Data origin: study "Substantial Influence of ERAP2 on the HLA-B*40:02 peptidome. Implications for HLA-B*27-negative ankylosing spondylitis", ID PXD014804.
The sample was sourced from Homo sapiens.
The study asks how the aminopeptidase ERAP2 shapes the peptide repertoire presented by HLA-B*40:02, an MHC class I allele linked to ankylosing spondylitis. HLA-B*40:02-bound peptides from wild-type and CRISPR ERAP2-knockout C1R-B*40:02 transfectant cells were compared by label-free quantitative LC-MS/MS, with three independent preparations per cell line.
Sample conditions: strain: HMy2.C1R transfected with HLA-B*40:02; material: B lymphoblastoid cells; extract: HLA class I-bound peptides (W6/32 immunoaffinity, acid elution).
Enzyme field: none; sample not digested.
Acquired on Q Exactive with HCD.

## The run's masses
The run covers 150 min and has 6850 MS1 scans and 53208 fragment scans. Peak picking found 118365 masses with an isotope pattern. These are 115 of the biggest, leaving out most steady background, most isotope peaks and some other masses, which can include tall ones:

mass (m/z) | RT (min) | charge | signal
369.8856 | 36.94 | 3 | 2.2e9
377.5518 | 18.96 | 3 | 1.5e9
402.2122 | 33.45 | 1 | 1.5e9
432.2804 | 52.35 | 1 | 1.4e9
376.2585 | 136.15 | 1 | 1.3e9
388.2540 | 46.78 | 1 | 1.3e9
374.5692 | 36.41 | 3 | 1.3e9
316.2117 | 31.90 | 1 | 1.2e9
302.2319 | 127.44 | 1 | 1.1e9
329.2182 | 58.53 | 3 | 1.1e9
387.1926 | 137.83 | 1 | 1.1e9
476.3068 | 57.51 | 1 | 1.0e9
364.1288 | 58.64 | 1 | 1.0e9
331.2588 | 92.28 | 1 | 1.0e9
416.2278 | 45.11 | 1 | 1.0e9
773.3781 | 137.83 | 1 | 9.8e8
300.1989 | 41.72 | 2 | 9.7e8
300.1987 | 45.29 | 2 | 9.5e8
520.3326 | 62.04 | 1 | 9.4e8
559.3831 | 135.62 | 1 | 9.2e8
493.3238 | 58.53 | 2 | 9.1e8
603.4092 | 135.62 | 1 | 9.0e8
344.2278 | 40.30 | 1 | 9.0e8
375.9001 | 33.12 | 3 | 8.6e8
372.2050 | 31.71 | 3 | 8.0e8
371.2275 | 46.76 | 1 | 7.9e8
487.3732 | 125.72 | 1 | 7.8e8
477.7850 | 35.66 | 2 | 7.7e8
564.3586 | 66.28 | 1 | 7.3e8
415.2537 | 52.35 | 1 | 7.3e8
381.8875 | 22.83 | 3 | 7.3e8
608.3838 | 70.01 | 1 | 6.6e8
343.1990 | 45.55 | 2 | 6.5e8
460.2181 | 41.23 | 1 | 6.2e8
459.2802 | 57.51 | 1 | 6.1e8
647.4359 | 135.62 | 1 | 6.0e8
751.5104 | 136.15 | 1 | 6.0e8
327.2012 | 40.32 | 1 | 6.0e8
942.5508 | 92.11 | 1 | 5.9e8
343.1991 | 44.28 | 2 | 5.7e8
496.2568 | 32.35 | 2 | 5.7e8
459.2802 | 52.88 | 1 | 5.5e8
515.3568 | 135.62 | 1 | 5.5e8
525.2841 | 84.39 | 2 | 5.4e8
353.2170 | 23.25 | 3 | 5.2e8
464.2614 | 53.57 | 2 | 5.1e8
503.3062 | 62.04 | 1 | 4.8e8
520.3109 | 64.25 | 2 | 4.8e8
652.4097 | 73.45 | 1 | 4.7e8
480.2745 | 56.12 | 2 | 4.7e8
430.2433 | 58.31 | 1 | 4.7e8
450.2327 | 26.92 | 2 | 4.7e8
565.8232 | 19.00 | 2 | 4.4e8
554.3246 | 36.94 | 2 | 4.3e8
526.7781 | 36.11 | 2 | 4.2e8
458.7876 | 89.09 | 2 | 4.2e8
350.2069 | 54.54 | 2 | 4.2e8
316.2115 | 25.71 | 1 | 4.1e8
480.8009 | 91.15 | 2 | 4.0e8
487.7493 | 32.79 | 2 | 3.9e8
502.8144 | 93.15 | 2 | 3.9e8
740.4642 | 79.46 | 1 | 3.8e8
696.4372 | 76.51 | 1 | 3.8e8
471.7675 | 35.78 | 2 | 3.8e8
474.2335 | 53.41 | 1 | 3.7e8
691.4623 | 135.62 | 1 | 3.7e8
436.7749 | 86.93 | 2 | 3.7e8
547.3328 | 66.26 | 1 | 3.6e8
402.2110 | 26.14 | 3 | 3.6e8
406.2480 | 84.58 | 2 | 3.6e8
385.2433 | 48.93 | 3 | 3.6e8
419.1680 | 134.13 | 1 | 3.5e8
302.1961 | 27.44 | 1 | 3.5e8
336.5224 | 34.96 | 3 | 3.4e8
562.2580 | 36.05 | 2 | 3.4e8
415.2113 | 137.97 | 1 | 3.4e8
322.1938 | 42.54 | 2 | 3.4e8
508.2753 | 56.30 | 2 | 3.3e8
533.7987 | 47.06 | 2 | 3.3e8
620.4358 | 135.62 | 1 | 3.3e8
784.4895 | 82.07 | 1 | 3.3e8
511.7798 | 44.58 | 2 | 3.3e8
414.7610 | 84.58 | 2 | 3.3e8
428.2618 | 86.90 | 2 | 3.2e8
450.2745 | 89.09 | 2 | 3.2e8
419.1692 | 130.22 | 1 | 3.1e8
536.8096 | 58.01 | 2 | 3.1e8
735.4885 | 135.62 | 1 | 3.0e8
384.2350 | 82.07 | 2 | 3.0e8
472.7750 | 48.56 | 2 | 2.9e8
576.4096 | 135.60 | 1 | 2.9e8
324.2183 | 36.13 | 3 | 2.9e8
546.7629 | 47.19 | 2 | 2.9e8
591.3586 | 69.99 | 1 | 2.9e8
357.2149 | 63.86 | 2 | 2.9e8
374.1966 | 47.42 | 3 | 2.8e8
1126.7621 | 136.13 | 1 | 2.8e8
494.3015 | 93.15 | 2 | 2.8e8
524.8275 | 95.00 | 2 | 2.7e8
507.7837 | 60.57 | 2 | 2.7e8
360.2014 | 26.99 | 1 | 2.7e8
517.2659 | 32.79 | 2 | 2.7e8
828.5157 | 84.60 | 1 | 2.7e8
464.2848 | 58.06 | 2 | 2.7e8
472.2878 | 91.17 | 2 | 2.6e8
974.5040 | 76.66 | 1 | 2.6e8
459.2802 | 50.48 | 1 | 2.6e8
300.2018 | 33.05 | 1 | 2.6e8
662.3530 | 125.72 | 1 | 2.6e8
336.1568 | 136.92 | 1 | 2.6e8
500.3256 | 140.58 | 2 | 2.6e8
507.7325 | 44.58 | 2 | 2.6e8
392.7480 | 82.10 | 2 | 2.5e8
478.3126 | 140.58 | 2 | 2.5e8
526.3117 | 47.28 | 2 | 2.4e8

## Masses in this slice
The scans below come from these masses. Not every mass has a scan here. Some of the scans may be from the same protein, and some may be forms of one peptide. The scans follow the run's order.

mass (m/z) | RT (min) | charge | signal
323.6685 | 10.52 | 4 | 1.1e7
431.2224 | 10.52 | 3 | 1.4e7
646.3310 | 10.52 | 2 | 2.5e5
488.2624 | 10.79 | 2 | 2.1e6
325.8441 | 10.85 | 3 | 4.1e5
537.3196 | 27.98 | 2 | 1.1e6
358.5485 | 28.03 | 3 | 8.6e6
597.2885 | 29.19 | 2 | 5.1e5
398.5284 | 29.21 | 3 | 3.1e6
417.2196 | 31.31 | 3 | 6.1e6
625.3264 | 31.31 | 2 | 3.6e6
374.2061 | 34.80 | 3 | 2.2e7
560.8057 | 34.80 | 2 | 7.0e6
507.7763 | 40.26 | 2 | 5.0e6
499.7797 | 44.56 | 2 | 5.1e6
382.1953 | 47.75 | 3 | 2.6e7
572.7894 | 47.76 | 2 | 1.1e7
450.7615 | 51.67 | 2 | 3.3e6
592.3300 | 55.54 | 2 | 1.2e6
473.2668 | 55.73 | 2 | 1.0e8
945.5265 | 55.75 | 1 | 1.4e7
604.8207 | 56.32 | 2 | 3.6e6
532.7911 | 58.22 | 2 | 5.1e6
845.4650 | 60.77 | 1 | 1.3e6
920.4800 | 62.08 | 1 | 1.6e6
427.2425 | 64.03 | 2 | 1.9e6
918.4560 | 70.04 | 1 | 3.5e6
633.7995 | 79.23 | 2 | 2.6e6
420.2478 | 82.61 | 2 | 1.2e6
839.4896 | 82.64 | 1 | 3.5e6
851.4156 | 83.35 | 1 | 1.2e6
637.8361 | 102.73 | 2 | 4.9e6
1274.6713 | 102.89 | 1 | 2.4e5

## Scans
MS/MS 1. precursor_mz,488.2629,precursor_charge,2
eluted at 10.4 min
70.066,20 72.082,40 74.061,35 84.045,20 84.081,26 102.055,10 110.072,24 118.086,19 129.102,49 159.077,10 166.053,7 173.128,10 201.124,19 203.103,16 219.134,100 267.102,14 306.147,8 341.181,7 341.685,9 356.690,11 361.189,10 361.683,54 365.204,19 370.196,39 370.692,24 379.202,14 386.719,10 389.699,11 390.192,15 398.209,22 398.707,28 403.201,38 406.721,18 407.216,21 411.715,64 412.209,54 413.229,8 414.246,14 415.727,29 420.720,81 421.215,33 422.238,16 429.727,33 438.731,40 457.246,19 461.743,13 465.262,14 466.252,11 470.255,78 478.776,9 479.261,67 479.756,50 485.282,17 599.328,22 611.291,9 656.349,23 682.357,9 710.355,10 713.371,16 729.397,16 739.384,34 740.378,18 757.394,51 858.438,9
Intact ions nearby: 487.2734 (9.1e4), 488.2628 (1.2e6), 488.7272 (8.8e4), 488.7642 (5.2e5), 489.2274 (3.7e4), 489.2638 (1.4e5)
Leading candidate: REKANGTTV
Match confidence: 99%
Close rivals: none
Explained peaks:
72.082	V immonium
74.061	T immonium
84.045	E-18 immonium
84.081	K-17 immonium
102.055	E immonium
118.086	y1
159.077	int GT
201.124	y2-18
203.103	int TT
219.134	y2
370.196	b7-18^2+
370.692	b7-17^2+
379.202	b7^2+
414.246	b3
420.720	b8-18^2+
421.215	b8-17^2+
429.727	b8^2+
479.261	precursor-18^2+
479.756	precursor-17^2+
485.282	b4
599.328	b5
656.349	b6
729.397	a7
739.384	b7-18
740.378	b7-17
757.394	b7
858.438	b8

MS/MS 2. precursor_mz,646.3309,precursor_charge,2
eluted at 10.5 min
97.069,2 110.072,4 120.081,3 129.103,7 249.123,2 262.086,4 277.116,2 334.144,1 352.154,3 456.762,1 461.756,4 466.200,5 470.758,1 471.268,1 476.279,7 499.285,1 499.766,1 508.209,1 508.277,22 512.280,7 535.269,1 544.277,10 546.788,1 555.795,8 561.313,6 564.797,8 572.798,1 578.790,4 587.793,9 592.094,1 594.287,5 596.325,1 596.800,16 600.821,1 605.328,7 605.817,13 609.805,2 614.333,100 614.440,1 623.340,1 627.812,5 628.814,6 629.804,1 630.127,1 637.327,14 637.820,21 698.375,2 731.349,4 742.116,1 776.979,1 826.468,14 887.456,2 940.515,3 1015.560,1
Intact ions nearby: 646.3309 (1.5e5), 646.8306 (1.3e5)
Leading candidate: FEKRHKNM[+15.9949]SV
Match confidence: 99%
Close rivals: none
Explained peaks:
110.072	H immonium
120.081	F immonium
249.123	a2
262.086	int NM[+15.9949]
277.116	b2
334.144	y3-18
352.154	y3
461.756	b7-18^2+
466.200	y4
470.758	b7^2+
476.279	y8-64^2+
499.766	y8-17^2+
508.277	y8^2+
535.269	b8-18^2+
544.277	b8^2+
561.313	b4
572.798	y9^2+
578.790	b9-18^2+
587.793	b9^2+
594.287	y5
614.333	precursor-64^2+
637.327	precursor-18^2+
637.820	precursor-17^2+
698.375	b5
731.349	y6
826.468	b6
887.456	y7
940.515	b7
1015.560	y8

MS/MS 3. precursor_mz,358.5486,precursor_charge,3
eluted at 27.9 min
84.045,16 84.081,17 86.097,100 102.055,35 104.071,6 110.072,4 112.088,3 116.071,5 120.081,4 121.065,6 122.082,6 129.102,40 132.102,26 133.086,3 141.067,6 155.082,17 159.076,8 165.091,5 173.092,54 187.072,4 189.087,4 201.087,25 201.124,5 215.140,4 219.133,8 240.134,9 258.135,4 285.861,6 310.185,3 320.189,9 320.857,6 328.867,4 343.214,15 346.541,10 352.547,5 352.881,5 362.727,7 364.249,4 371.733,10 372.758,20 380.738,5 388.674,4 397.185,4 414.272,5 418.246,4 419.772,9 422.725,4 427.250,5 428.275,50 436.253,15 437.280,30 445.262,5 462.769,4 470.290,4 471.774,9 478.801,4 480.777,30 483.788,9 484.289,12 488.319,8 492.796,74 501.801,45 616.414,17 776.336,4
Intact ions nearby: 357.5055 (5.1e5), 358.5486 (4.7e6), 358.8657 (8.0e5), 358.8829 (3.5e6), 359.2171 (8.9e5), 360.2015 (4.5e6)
Leading candidate: AEEKKRLSL
Match confidence: 99%
Close rivals: none
Explained peaks:
84.045	E-18 immonium
84.081	K-17 immonium
86.097	L/I immonium
102.055	E immonium
112.088	R-17 immonium
132.102	y1
173.092	a2
201.087	b2
201.124	y2-18
219.133	y2
352.547	precursor-18^3+
352.881	precursor-18^3+ isotope
364.249	y6-17^2+
372.758	y6^2+
428.275	y7-18^2+
437.280	y7^2+
462.769	b8-18^2+
471.774	b8^2+
488.319	y4
492.796	y8-18^2+
501.801	y8^2+
616.414	y5

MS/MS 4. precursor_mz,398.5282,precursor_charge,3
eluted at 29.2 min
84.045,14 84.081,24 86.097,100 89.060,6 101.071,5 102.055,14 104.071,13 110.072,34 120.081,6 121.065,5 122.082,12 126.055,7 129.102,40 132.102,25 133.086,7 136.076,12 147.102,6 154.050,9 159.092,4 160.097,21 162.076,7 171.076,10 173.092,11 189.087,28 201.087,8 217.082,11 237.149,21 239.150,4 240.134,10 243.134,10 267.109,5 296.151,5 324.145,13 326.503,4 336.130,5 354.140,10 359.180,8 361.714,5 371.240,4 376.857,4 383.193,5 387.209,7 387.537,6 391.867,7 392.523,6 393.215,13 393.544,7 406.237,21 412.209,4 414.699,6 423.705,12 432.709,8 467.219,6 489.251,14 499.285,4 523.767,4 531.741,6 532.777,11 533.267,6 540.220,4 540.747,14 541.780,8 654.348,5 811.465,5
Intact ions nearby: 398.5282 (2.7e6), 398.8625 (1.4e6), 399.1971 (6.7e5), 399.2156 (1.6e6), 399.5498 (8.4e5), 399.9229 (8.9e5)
Leading candidate: SEHWHQKEL
Match confidence: 99%
Close rivals: none
Explained peaks:
84.045	E-18 immonium
84.081	K-17 immonium
86.097	L/I immonium
101.071	Q immonium
102.055	E immonium
110.072	H immonium
132.102	y1
159.092	W immonium
189.087	a2
217.082	b2
243.134	y2-18
326.503	y7^3+
336.130	b3-18
354.140	b3
392.523	precursor-18^3+
412.209	y6-17^2+
467.219	b7^2+
489.251	y7^2+
499.285	y4-18
531.741	b8^2+
540.220	b4

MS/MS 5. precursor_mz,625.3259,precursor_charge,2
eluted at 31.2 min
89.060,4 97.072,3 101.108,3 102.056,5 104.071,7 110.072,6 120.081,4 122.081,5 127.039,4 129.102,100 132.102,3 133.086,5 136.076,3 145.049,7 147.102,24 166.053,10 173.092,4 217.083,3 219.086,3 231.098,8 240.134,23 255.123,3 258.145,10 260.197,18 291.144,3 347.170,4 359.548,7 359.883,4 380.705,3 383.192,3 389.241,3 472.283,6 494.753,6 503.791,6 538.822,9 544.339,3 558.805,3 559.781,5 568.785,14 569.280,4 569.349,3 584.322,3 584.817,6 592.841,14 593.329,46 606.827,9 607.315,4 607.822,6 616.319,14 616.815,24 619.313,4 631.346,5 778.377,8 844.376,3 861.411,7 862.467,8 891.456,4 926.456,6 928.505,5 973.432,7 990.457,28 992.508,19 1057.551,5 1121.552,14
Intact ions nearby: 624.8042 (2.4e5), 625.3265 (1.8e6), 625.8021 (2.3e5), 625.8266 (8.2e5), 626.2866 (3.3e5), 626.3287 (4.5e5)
Leading candidate: KETIM[+15.9949]NQEKL
Match confidence: 99%
Close rivals: none
Explained peaks:
101.108	a1
102.056	E immonium
132.102	y1
240.134	b2-18
258.145	b2
260.197	y2
389.241	y3
559.781	b9^2+
593.329	precursor-64^2+
616.319	precursor-18^2+
616.815	precursor-17^2+
619.313	b5
631.346	y5
778.377	y6
861.411	b7
891.456	y7
926.456	b8-64
928.505	y8-64
973.432	b8-17
990.457	b8
992.508	y8
1057.551	y9-64
1121.552	y9

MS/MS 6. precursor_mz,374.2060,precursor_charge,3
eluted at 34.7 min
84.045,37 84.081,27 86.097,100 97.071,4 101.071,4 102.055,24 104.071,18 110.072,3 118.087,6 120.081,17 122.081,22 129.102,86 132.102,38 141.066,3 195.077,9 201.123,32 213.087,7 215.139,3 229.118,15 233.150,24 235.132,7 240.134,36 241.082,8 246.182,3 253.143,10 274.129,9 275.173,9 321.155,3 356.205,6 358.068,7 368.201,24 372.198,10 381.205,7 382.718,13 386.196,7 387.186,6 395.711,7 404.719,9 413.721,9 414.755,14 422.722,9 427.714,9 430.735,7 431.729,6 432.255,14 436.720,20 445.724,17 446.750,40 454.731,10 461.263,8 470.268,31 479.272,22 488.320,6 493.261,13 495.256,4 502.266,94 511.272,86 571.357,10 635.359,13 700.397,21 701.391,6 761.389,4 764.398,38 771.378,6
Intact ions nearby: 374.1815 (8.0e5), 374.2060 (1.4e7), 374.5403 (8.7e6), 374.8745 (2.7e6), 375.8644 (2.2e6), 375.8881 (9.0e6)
Leading candidate: VEKEM[+15.9949]RVTL
Match confidence: 99%
Close rivals: none
Explained peaks:
84.045	E-18 immonium
84.081	K-17 immonium
86.097	L/I immonium
102.055	E immonium
132.102	y1
201.123	a2
215.139	y2-18
229.118	b2
233.150	y2
368.201	precursor-18^3+
386.196	b6-18^2+
387.186	int EKE
446.750	y7^2+
479.272	y8-64^2+
488.320	y4
495.256	b8^2+
502.266	y8-18^2+
511.272	y8^2+
571.357	y5-64
635.359	y5
700.397	y6-64
764.398	y6
771.378	b6-18

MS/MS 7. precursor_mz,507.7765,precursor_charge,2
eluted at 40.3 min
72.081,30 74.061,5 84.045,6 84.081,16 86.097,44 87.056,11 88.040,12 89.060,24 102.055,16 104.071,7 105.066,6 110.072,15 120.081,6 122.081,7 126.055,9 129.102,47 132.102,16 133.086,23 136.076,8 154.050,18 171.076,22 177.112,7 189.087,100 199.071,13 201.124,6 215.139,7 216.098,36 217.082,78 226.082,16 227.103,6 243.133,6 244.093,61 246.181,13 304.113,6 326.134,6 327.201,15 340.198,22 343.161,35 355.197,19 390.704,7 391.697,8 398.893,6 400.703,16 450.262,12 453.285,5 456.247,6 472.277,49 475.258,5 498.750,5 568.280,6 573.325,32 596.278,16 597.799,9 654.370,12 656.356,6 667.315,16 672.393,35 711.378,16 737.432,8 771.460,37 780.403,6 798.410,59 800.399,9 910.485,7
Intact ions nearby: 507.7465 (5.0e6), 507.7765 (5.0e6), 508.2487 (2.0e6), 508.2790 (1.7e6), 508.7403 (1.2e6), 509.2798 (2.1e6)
Leading candidate: NEVVTPEKV
Match confidence: 99%
Close rivals: none
Explained peaks:
72.081	V immonium
74.061	T immonium
84.045	E-18 immonium
84.081	K-17 immonium
87.056	a1
102.055	E immonium
216.098	a2
226.082	b2-18
244.093	b2
246.181	y2
326.134	b3-17
343.161	b3
355.197	int PEK
456.247	int TPEK
472.277	y4
573.325	y5
672.393	y6
771.460	y7
Further peaks fit a co-eluting peptide: SESGSNLHAL (2+), giving y1 132.102, b2 217.082, b3 304.113, y3 340.198, y4 453.285, y7 711.378, y8 798.410

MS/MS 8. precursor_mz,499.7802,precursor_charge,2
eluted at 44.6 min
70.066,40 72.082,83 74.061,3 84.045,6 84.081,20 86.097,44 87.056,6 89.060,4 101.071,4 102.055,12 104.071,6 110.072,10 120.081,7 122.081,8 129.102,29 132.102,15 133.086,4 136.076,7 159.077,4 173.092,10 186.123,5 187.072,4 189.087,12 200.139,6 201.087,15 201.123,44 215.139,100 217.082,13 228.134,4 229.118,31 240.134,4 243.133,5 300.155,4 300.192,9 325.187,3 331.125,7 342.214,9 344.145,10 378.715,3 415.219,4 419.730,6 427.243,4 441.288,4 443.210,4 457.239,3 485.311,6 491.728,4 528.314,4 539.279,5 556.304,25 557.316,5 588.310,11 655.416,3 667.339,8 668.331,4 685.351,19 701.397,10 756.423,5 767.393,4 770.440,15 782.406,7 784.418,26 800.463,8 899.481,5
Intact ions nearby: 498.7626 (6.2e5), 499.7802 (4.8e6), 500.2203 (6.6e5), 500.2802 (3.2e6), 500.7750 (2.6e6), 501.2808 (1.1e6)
Leading candidate: VEDVKNVPV
Match confidence: 99%
Close rivals: none
Explained peaks:
70.066	P immonium
72.082	V immonium
84.045	E-18 immonium
84.081	K-17 immonium
87.056	N immonium
102.055	E immonium
201.123	a2
215.139	y2
229.118	b2
342.214	int VKN
344.145	b3
415.219	a4
443.210	b4
457.239	int DVKN
655.416	y6
667.339	b6-18
685.351	b6
756.423	a7
767.393	b7-17
770.440	y7
784.418	b7
899.481	y8

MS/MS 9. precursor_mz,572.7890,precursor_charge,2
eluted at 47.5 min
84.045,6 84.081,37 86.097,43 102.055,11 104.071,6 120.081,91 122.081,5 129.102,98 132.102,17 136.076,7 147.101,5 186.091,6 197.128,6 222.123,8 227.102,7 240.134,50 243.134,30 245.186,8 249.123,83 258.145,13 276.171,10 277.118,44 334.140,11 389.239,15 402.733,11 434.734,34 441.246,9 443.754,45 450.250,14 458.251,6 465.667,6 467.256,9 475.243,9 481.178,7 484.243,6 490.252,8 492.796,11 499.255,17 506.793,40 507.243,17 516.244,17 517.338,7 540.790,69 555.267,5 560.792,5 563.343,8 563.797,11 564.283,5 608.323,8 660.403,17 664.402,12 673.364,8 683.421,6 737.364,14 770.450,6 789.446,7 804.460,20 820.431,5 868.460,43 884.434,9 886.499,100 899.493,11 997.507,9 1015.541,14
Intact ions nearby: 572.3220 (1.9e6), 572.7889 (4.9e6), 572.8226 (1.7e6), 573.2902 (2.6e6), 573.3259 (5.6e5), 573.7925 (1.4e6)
Leading candidate: FEGM[+15.9949]FKKEL
Match confidence: 99%
Close rivals: none
Explained peaks:
84.045	E-18 immonium
84.081	K-17 immonium
86.097	L/I immonium
102.055	E immonium
120.081	F immonium
132.102	y1
243.134	y2-18
249.123	a2
277.118	b2
334.140	b3
389.239	y3
402.733	y7-64^2+
434.734	y7^2+
467.256	y8-64^2+
481.178	b4
490.252	y8-18^2+
499.255	y8^2+
507.243	b8^2+
517.338	y4
540.790	precursor-64^2+
664.402	y5
804.460	y7-64
820.431	b7-64
868.460	y7
884.434	b7
997.507	y8

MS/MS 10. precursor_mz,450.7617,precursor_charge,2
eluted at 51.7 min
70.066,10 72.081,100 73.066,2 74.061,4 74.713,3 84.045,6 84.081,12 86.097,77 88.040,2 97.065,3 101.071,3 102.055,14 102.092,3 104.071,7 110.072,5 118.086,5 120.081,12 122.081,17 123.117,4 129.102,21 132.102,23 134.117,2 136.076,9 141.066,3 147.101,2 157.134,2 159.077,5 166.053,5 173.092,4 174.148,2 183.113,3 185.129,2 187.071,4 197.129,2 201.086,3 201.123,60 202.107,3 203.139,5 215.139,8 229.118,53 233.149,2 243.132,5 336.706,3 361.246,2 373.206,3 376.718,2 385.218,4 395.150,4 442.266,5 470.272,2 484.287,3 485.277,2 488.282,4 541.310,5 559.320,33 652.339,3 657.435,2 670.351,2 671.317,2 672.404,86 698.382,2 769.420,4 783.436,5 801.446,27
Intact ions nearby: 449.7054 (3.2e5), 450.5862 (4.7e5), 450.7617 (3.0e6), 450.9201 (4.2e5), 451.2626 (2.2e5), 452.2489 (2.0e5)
Leading candidate: VEIAREAL
Match confidence: 99%
Close rivals: none
Explained peaks:
72.081	V immonium
84.045	E-18 immonium
86.097	L/I immonium
102.055	E immonium
132.102	y1
173.092	int EA-28
185.129	y2-18
201.086	int EA
201.123	a2
203.139	y2
215.139	int EI-28
229.118	b2
243.132	int EI
336.706	y6^2+
385.218	b7^2+
470.272	y4-18
488.282	y4
541.310	y5-18
559.320	y5
672.404	y6
698.382	b6
769.420	b7
783.436	y7-18
801.446	y7

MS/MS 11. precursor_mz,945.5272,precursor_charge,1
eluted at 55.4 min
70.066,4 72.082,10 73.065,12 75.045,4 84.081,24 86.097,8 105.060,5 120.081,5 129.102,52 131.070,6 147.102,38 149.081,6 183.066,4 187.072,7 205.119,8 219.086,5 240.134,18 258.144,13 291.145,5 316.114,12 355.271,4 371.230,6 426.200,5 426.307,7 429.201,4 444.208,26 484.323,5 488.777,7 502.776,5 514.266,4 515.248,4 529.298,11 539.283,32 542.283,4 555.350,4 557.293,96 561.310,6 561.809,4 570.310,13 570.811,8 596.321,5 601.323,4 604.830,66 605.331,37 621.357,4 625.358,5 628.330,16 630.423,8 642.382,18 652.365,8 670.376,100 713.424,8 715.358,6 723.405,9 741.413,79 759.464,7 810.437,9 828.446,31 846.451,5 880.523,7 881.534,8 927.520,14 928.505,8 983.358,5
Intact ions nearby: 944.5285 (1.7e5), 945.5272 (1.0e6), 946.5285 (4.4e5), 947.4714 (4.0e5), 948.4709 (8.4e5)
Leading candidate: GEEKLIASV
Match confidence: 99%
Close rivals: none
Explained peaks:
72.082	V immonium
84.081	K-17 immonium
86.097	L/I immonium
187.072	b2
205.119	y2
258.144	y3-18
316.114	b3
355.271	int KLI
371.230	y4-18
426.200	b4-18
426.307	int KLIA
444.208	b4
529.298	a5
539.283	b5-18
557.293	b5
630.423	y6
642.382	a6
652.365	b6-18
670.376	b6
713.424	a7
723.405	b7-18
741.413	b7
759.464	y7
810.437	b8-18
828.446	b8
927.520	precursor-18
928.505	precursor-17

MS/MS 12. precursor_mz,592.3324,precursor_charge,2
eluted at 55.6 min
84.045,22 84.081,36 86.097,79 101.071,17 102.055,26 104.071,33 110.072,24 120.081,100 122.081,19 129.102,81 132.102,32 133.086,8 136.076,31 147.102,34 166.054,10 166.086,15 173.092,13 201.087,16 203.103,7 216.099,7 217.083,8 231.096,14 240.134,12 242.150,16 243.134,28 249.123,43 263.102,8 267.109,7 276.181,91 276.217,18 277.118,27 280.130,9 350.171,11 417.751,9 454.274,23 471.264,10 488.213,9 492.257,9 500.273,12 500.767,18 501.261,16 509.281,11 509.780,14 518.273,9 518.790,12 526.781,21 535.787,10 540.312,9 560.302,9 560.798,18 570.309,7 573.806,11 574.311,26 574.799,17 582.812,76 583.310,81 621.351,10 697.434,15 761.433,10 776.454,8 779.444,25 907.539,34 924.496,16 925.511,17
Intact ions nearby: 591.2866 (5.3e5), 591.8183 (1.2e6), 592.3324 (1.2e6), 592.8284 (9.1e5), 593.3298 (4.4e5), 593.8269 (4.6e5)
Leading candidate: FEKSRLYQL
Match confidence: 90%
Close rivals: none
Explained peaks:
84.045	E-18 immonium
84.081	K-17 immonium
86.097	L/I immonium
101.071	Q immonium
102.055	E immonium
120.081	F immonium
132.102	y1
136.076	Y immonium
242.150	y2-18
243.134	y2-17
249.123	a2
277.118	b2
454.274	y7^2+
518.273	b8-17^2+
518.790	y8^2+
526.781	b8^2+
761.433	b6
779.444	y6
907.539	y7
924.496	b7

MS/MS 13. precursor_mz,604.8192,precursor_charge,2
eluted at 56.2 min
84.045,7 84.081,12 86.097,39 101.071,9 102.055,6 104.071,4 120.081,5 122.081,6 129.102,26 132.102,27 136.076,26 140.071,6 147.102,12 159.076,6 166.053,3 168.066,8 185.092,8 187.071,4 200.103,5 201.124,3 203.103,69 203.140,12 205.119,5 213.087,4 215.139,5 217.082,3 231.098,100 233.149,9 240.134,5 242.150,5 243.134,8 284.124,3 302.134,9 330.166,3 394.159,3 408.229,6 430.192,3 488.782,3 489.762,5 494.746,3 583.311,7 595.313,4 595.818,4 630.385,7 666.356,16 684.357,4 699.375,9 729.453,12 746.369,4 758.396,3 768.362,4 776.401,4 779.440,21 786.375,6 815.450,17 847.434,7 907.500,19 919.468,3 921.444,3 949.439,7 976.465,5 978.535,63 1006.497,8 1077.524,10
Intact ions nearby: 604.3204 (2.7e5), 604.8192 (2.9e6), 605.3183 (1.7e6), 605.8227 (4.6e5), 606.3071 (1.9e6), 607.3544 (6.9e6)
Leading candidate: TEAQLRYGSAL
Match confidence: 99%
Close rivals: none
Explained peaks:
84.045	E-18 immonium
86.097	L/I immonium
101.071	Q immonium
102.055	E immonium
132.102	y1
136.076	Y immonium
159.076	int SA
200.103	int AQ
203.103	a2
203.140	y2
213.087	b2-18
231.098	b2
242.150	int QL
284.124	b3-18
302.134	b3
430.192	b4
494.746	b9-18^2+
595.818	precursor-18^2+
666.356	y6
699.375	b6
779.440	y7
907.500	y8
919.468	b8
978.535	y9
1006.497	b9
1077.524	b10

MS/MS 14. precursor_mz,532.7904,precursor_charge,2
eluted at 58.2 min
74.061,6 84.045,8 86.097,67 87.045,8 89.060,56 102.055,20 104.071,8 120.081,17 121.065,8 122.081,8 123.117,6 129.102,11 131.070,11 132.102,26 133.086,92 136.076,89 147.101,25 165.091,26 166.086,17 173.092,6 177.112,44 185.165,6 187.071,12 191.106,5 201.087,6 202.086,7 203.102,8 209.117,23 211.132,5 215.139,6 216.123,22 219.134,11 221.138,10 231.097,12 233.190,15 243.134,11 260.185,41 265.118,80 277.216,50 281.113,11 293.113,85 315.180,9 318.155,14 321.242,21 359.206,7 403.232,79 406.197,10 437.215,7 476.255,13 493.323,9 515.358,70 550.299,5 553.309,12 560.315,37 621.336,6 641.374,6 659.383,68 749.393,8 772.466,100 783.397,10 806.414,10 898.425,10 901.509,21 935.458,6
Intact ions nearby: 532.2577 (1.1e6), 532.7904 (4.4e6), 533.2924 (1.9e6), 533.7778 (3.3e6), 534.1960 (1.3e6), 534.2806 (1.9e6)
Leading candidate: YEIVNRASL
Match confidence: 99%
Close rivals: none
Explained peaks:
84.045	E-18 immonium
86.097	L/I immonium
102.055	E immonium
132.102	y1
136.076	Y immonium
219.134	y2
265.118	a2
293.113	b2
315.180	int RAS
406.197	b3
560.315	y5
641.374	y6-18
659.383	y6
772.466	y7
901.509	y8
Further peaks fit a co-eluting peptide: GEHIIAGAGEL (2+), giving b2 187.071, b4 437.215, b5 550.299, b6 621.336, b8 749.393, b9 806.414, b10 935.458

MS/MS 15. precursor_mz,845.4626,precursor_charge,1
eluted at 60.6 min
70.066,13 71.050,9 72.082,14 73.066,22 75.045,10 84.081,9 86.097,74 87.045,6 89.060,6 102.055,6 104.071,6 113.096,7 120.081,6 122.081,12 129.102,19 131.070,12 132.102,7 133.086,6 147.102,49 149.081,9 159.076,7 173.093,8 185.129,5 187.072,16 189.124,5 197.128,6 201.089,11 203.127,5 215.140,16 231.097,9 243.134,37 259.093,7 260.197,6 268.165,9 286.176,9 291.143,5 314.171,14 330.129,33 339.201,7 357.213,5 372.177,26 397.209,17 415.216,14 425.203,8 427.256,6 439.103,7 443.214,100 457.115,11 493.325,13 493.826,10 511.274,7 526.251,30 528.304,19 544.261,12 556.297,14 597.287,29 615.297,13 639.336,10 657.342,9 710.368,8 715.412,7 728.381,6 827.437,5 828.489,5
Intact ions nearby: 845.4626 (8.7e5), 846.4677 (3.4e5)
Leading candidate: IEEAITAV
Match confidence: 95%
Close rivals: none
Explained peaks:
72.082	V immonium
86.097	L/I immonium
102.055	E immonium
189.124	y2
215.140	a2
243.134	b2
268.165	int AIT-18
286.176	int AIT
314.171	int EAI
330.129	int EEA
357.213	int AITA
372.177	b3
415.216	a4
425.203	b4-18
443.214	b4
528.304	a5
556.297	b5
639.336	b6-18
657.342	b6
710.368	b7-18
728.381	b7

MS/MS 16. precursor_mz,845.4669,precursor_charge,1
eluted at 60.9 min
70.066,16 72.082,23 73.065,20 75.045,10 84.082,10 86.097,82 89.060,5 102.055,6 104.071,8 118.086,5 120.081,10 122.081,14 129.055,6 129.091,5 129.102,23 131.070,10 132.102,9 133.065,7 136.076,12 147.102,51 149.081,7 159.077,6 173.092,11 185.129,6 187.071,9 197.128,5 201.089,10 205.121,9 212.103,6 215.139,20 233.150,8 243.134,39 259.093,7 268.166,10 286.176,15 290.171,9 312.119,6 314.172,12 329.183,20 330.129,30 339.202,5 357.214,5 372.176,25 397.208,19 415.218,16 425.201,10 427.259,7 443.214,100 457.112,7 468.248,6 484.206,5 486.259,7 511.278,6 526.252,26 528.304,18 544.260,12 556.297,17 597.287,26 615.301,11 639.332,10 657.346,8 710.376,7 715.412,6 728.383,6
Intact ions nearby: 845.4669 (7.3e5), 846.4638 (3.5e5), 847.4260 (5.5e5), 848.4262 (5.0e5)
Same precursor as scan 15 and at about the same time. Recurring here: scan 15's b2, b3, b4, b5, b6 and b7.
Leading candidate: IEEAITAV
Match confidence: 90%
Close rivals: none
Explained peaks:
72.082	V immonium
86.097	L/I immonium
102.055	E immonium
118.086	y1
215.139	a2
243.134	b2
268.166	int AIT-18
286.176	int AIT
290.171	y3
312.119	int EEA-18
314.172	int EAI
330.129	int EEA
357.214	int AITA
372.176	b3
415.218	a4
425.201	b4-18
443.214	b4
528.304	a5
556.297	b5
639.332	b6-18
657.346	b6
710.376	b7-18
728.383	b7

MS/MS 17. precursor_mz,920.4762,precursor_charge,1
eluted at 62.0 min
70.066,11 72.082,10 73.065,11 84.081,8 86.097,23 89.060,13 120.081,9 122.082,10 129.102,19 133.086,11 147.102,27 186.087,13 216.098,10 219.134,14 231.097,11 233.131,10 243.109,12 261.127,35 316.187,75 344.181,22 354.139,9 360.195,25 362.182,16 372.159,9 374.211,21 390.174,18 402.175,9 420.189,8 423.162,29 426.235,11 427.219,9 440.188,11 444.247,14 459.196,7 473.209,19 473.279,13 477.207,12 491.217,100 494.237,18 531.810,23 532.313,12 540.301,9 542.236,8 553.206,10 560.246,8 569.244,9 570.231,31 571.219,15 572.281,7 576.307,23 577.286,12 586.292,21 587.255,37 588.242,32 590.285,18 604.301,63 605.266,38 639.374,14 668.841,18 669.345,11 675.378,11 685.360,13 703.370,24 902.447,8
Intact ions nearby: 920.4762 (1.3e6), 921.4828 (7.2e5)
Leading candidate: TEIM[+15.9949]IVQA
Match confidence: 98%
Close rivals: none
Explained peaks:
72.082	V immonium
86.097	L/I immonium
231.097	b2
316.187	a3
344.181	b3
360.195	int M[+15.9949]IV
374.211	int IM[+15.9949]I
427.219	b4-64
473.209	b4-18
473.279	int IM[+15.9949]IV
491.217	b4
540.301	b5-64
576.307	a5
586.292	b5-18
604.301	b5
639.374	b6-64
675.378	a6
685.360	b6-18
703.370	b6

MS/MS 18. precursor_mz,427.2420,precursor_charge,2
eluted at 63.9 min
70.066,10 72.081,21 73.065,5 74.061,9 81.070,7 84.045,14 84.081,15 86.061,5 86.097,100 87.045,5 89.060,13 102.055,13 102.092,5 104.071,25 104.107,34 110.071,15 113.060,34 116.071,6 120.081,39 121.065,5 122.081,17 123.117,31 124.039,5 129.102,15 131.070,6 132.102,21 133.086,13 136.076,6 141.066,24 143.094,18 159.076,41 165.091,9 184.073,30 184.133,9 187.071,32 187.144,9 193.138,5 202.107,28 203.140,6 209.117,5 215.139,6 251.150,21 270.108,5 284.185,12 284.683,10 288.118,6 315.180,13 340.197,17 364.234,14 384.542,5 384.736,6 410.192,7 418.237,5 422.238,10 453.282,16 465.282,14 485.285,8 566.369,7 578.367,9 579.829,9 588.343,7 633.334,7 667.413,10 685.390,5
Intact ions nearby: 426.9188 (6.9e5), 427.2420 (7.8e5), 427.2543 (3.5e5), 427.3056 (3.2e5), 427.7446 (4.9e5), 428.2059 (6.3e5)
Leading candidate: GETLLHIA
Match confidence: 99%
Close rivals: none
Explained peaks:
74.061	T immonium
84.045	E-18 immonium
86.097	L/I immonium
102.055	E immonium
110.071	H immonium
159.076	a2
187.071	b2
203.140	y2
270.108	b3-18
288.118	b3
340.197	y3
364.234	int LLH
418.237	precursor-18^2+
453.282	y4
465.282	int TLLH
566.369	y5
633.334	b6-18
667.413	y6

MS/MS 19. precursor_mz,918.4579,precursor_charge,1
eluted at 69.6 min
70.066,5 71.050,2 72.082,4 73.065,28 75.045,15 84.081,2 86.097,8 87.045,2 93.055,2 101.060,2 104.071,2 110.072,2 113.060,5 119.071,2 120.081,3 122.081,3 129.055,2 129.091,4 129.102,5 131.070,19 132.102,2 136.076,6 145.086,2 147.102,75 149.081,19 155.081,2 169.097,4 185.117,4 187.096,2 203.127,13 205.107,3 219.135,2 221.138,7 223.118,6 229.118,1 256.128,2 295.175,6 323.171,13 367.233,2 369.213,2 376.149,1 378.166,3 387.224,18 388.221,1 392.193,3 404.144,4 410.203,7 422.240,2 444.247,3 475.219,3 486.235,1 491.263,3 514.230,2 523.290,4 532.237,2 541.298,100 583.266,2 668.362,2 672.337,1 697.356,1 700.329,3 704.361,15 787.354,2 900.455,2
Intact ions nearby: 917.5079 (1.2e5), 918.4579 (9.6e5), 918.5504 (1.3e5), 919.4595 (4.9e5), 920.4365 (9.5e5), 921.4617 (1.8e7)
Leading candidate: VDYPGPASL
Match confidence: 99%
Close rivals: none
Explained peaks:
70.066	P immonium
72.082	V immonium
86.097	L/I immonium
132.102	y1
136.076	Y immonium
219.135	y2
256.128	int PAS
323.171	int PGPA
369.213	y4-18
376.149	int DYP
378.166	b3
387.224	y4
410.203	int PGPAS
444.247	y5
475.219	b4
514.230	b5-18
523.290	y6-18
532.237	b5
541.298	y6
672.337	a7
700.329	b7
704.361	y7
787.354	b8
900.455	precursor-18

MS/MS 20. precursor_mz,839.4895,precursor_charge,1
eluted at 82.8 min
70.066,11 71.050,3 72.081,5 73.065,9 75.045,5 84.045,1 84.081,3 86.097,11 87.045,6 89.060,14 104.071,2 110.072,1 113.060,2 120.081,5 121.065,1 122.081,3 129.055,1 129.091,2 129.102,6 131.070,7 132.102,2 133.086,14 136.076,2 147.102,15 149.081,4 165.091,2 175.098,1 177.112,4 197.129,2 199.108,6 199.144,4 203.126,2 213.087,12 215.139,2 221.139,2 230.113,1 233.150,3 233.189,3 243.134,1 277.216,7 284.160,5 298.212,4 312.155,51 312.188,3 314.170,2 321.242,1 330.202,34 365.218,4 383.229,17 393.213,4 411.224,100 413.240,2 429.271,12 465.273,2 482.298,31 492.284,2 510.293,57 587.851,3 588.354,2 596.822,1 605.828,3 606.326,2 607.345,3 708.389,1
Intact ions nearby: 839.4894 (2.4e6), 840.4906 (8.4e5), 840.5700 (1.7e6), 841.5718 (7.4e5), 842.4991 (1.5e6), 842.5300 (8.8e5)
Leading candidate: PDVVVPTL
Match confidence: 95%
Close rivals: none
Explained peaks:
70.066	P immonium
72.081	V immonium
86.097	L/I immonium
132.102	y1
197.129	int VP
199.108	int PT
199.144	int VV
213.087	b2
215.139	y2-18
233.150	y2
284.160	a3
298.212	int VVV
312.155	b3
314.170	int DVV
330.202	y3
383.229	a4
393.213	b4-18
411.224	b4
413.240	int DVVV
429.271	y4
482.298	a5
492.284	b5-18
510.293	b5
607.345	b6
708.389	b7

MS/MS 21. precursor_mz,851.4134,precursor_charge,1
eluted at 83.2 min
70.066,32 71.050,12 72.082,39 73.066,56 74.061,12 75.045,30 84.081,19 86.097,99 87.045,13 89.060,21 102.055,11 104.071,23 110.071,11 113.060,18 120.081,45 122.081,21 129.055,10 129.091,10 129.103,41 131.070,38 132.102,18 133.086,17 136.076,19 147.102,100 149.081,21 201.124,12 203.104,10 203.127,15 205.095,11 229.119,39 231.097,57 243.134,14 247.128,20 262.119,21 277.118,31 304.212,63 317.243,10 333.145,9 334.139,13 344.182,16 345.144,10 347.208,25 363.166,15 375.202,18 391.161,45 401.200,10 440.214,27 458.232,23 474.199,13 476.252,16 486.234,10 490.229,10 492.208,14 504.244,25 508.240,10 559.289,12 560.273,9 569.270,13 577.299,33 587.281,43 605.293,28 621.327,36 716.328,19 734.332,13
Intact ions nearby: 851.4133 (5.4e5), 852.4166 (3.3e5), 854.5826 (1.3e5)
Leading candidate: TELGGFEV
Match confidence: 99%
Close rivals: none
Explained peaks:
72.082	V immonium
74.061	a1
86.097	L/I immonium
102.055	E immonium
120.081	F immonium
203.104	a2
229.119	y2-18
231.097	b2
247.128	y2
262.119	int GGF
334.139	int GFE
344.182	b3
375.202	int LGGF
391.161	int GGFE
401.200	b4
440.214	b5-18
458.232	b5
490.229	y5-18
508.240	y5
577.299	a6
587.281	b6-18
605.293	b6
621.327	y6
716.328	b7-18
734.332	b7

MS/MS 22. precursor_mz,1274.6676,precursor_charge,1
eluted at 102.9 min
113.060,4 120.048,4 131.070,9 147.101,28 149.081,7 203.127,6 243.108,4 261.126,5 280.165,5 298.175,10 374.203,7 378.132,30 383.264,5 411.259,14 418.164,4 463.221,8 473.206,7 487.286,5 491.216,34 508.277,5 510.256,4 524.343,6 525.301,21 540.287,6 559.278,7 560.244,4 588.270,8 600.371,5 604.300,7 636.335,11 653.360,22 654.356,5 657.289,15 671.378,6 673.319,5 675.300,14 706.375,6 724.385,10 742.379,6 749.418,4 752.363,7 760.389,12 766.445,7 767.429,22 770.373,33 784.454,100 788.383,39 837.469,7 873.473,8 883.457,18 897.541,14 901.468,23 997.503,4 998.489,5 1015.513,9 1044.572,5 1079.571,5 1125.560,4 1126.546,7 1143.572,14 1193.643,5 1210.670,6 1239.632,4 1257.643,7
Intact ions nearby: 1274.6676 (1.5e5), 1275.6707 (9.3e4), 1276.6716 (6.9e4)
Leading candidate: TEM[+15.9949]LPSILNQL
Match confidence: 99%
Close rivals: none
Explained peaks:
243.108	int NQ
261.126	int M[+15.9949]L
280.165	int LPS-18
298.175	int LPS
374.203	y3
378.132	b3
411.259	int LPSI
463.221	a4
487.286	y4
491.216	b4
525.301	int PSILN
588.270	b5
600.371	y5
653.360	int PSILNQ
657.289	b6-18
675.300	b6
724.385	b7-64
760.389	a7
766.445	y7-18
767.429	y7-17
770.373	b7-18
784.454	y7
788.383	b7
837.469	b8-64
873.473	a8
883.457	b8-18
897.541	y8
901.468	b8
997.503	b9-18
998.489	b9-17
1015.513	b9
1044.572	y9
1079.571	b10-64
1125.560	b10-18
1126.546	b10-17
1143.572	b10
1210.670	precursor-64
1257.643	precursor-17

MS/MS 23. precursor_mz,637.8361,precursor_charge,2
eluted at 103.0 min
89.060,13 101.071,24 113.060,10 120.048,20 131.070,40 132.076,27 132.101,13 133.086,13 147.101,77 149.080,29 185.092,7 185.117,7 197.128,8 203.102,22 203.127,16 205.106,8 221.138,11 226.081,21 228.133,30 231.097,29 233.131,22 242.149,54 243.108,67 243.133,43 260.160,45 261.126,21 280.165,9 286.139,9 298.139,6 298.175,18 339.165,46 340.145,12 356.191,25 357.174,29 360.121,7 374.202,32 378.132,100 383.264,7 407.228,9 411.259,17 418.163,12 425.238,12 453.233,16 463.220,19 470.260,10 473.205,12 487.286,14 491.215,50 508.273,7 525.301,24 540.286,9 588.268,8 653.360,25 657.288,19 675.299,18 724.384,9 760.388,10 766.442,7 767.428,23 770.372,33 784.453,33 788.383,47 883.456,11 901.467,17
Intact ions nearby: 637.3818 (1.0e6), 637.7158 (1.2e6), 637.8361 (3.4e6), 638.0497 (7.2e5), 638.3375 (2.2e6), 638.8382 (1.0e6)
The same neutral mass as scan 22, at another charge and at about the same time. Shared peaks include scan 22's b4, b5, b6, b7, b8, y3, y4 and y7.
Leading candidate: TEM[+15.9949]LPSILNQL
Match confidence: 99%
Close rivals: none
Explained peaks:
101.071	Q immonium
132.101	y1
185.092	int PS
203.102	a2
228.133	int LN
231.097	b2
233.131	int M[+15.9949]L-28
242.149	y2-18
243.108	int NQ
243.133	y2-17
260.160	y2
261.126	int M[+15.9949]L
280.165	int LPS-18
298.175	int LPS
356.191	y3-18
357.174	y3-17
360.121	b3-18
374.202	y3
378.132	b3
411.259	int LPSI
463.220	a4
470.260	y4-17
473.205	b4-18
487.286	y4
491.215	b4
525.301	int PSILN
588.268	b5
653.360	int PSILNQ
657.288	b6-18
675.299	b6
724.384	b7-64
760.388	a7
766.442	y7-18
767.428	y7-17
770.372	b7-18
784.453	y7
788.383	b7
883.456	b8-18
901.467	b8

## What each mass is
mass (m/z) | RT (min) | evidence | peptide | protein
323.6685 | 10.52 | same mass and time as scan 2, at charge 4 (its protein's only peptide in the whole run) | FEKRHKNM[+15.9949]SV | RPS11 (rests on one peptide)
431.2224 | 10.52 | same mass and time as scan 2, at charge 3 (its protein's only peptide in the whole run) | FEKRHKNM[+15.9949]SV | RPS11 (rests on one peptide)
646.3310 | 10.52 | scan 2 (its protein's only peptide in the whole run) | FEKRHKNM[+15.9949]SV | RPS11 (rests on one peptide)
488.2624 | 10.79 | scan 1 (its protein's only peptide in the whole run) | REKANGTTV | RPL26L1 (or a close relative) (rests on one peptide)
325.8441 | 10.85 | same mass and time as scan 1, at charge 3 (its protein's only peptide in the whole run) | REKANGTTV | RPL26L1 (or a close relative) (rests on one peptide)
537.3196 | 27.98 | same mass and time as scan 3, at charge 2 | AEEKKRLSL | PNPLA8
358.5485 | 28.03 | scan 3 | AEEKKRLSL | PNPLA8
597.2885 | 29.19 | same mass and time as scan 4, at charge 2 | SEHWHQKEL | NFIL3
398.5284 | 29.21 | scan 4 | SEHWHQKEL | NFIL3
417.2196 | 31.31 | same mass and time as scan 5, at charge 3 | KETIM[+15.9949]NQEKL | BTF3
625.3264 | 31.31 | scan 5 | KETIM[+15.9949]NQEKL | BTF3
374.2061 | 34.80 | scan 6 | VEKEM[+15.9949]RVTL | DYNC1H1
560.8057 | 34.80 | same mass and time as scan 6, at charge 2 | VEKEM[+15.9949]RVTL | DYNC1H1
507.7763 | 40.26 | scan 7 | NEVVTPEKV | BARD1
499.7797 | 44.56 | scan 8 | VEDVKNVPV | UBR5
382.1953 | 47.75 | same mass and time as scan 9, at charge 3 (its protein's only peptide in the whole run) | FEGM[+15.9949]FKKEL | EMC3 (rests on one peptide)
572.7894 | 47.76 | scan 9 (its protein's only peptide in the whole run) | FEGM[+15.9949]FKKEL | EMC3 (rests on one peptide)
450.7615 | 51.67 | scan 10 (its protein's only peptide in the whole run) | VEIAREAL | DNAJB14 (rests on one peptide)
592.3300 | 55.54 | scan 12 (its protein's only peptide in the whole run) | FEKSRLYQL | ZMPSTE24 (rests on one peptide)
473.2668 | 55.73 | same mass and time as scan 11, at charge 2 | GEEKLIASV | EXOSC2
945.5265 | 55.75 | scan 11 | GEEKLIASV | EXOSC2
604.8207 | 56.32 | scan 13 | TEAQLRYGSAL | UBR5
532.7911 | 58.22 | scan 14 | YEIVNRASL | DYNC1H1
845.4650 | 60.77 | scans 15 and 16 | IEEAITAV | ANAPC4
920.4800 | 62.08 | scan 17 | TEIM[+15.9949]IVQA | BRD4
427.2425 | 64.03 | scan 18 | GETLLHIA | BARD1
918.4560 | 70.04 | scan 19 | VDYPGPASL | DYNC1H1
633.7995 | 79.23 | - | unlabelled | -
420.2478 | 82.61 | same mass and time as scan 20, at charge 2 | PDVVVPTL | DYNC1H1
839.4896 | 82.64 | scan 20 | PDVVVPTL | DYNC1H1
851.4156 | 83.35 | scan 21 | TELGGFEV | UBR5
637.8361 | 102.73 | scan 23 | TEM[+15.9949]LPSILNQL | BTF3
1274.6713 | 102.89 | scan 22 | TEM[+15.9949]LPSILNQL | BTF3

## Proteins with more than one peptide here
- Scans 5, 22 and 23: 2 peptides of Transcription factor BTF3 (BTF3, P20290). These scans cover residues 46-55 and 144-154 of its 206 residues.
- Scans 6, 14, 19 and 20: 4 peptides of Cytoplasmic dynein 1 heavy chain 1 (DYNC1H1, Q14204). These scans cover residues 1705-1713, 2565-2572, 2736-2744 and 3379-3387 of its 4646 residues.
- Scans 7 and 18: 2 peptides of BRCA1-associated RING domain protein 1 (BARD1, Q99728). These scans cover residues 295-303 and 428-435 of its 777 residues.
- Scans 8, 13 and 21: 3 peptides of E3 ubiquitin-protein ligase UBR5 (UBR5, O95071). These scans cover residues 659-667, 1849-1859 and 2213-2220 of its 2799 residues.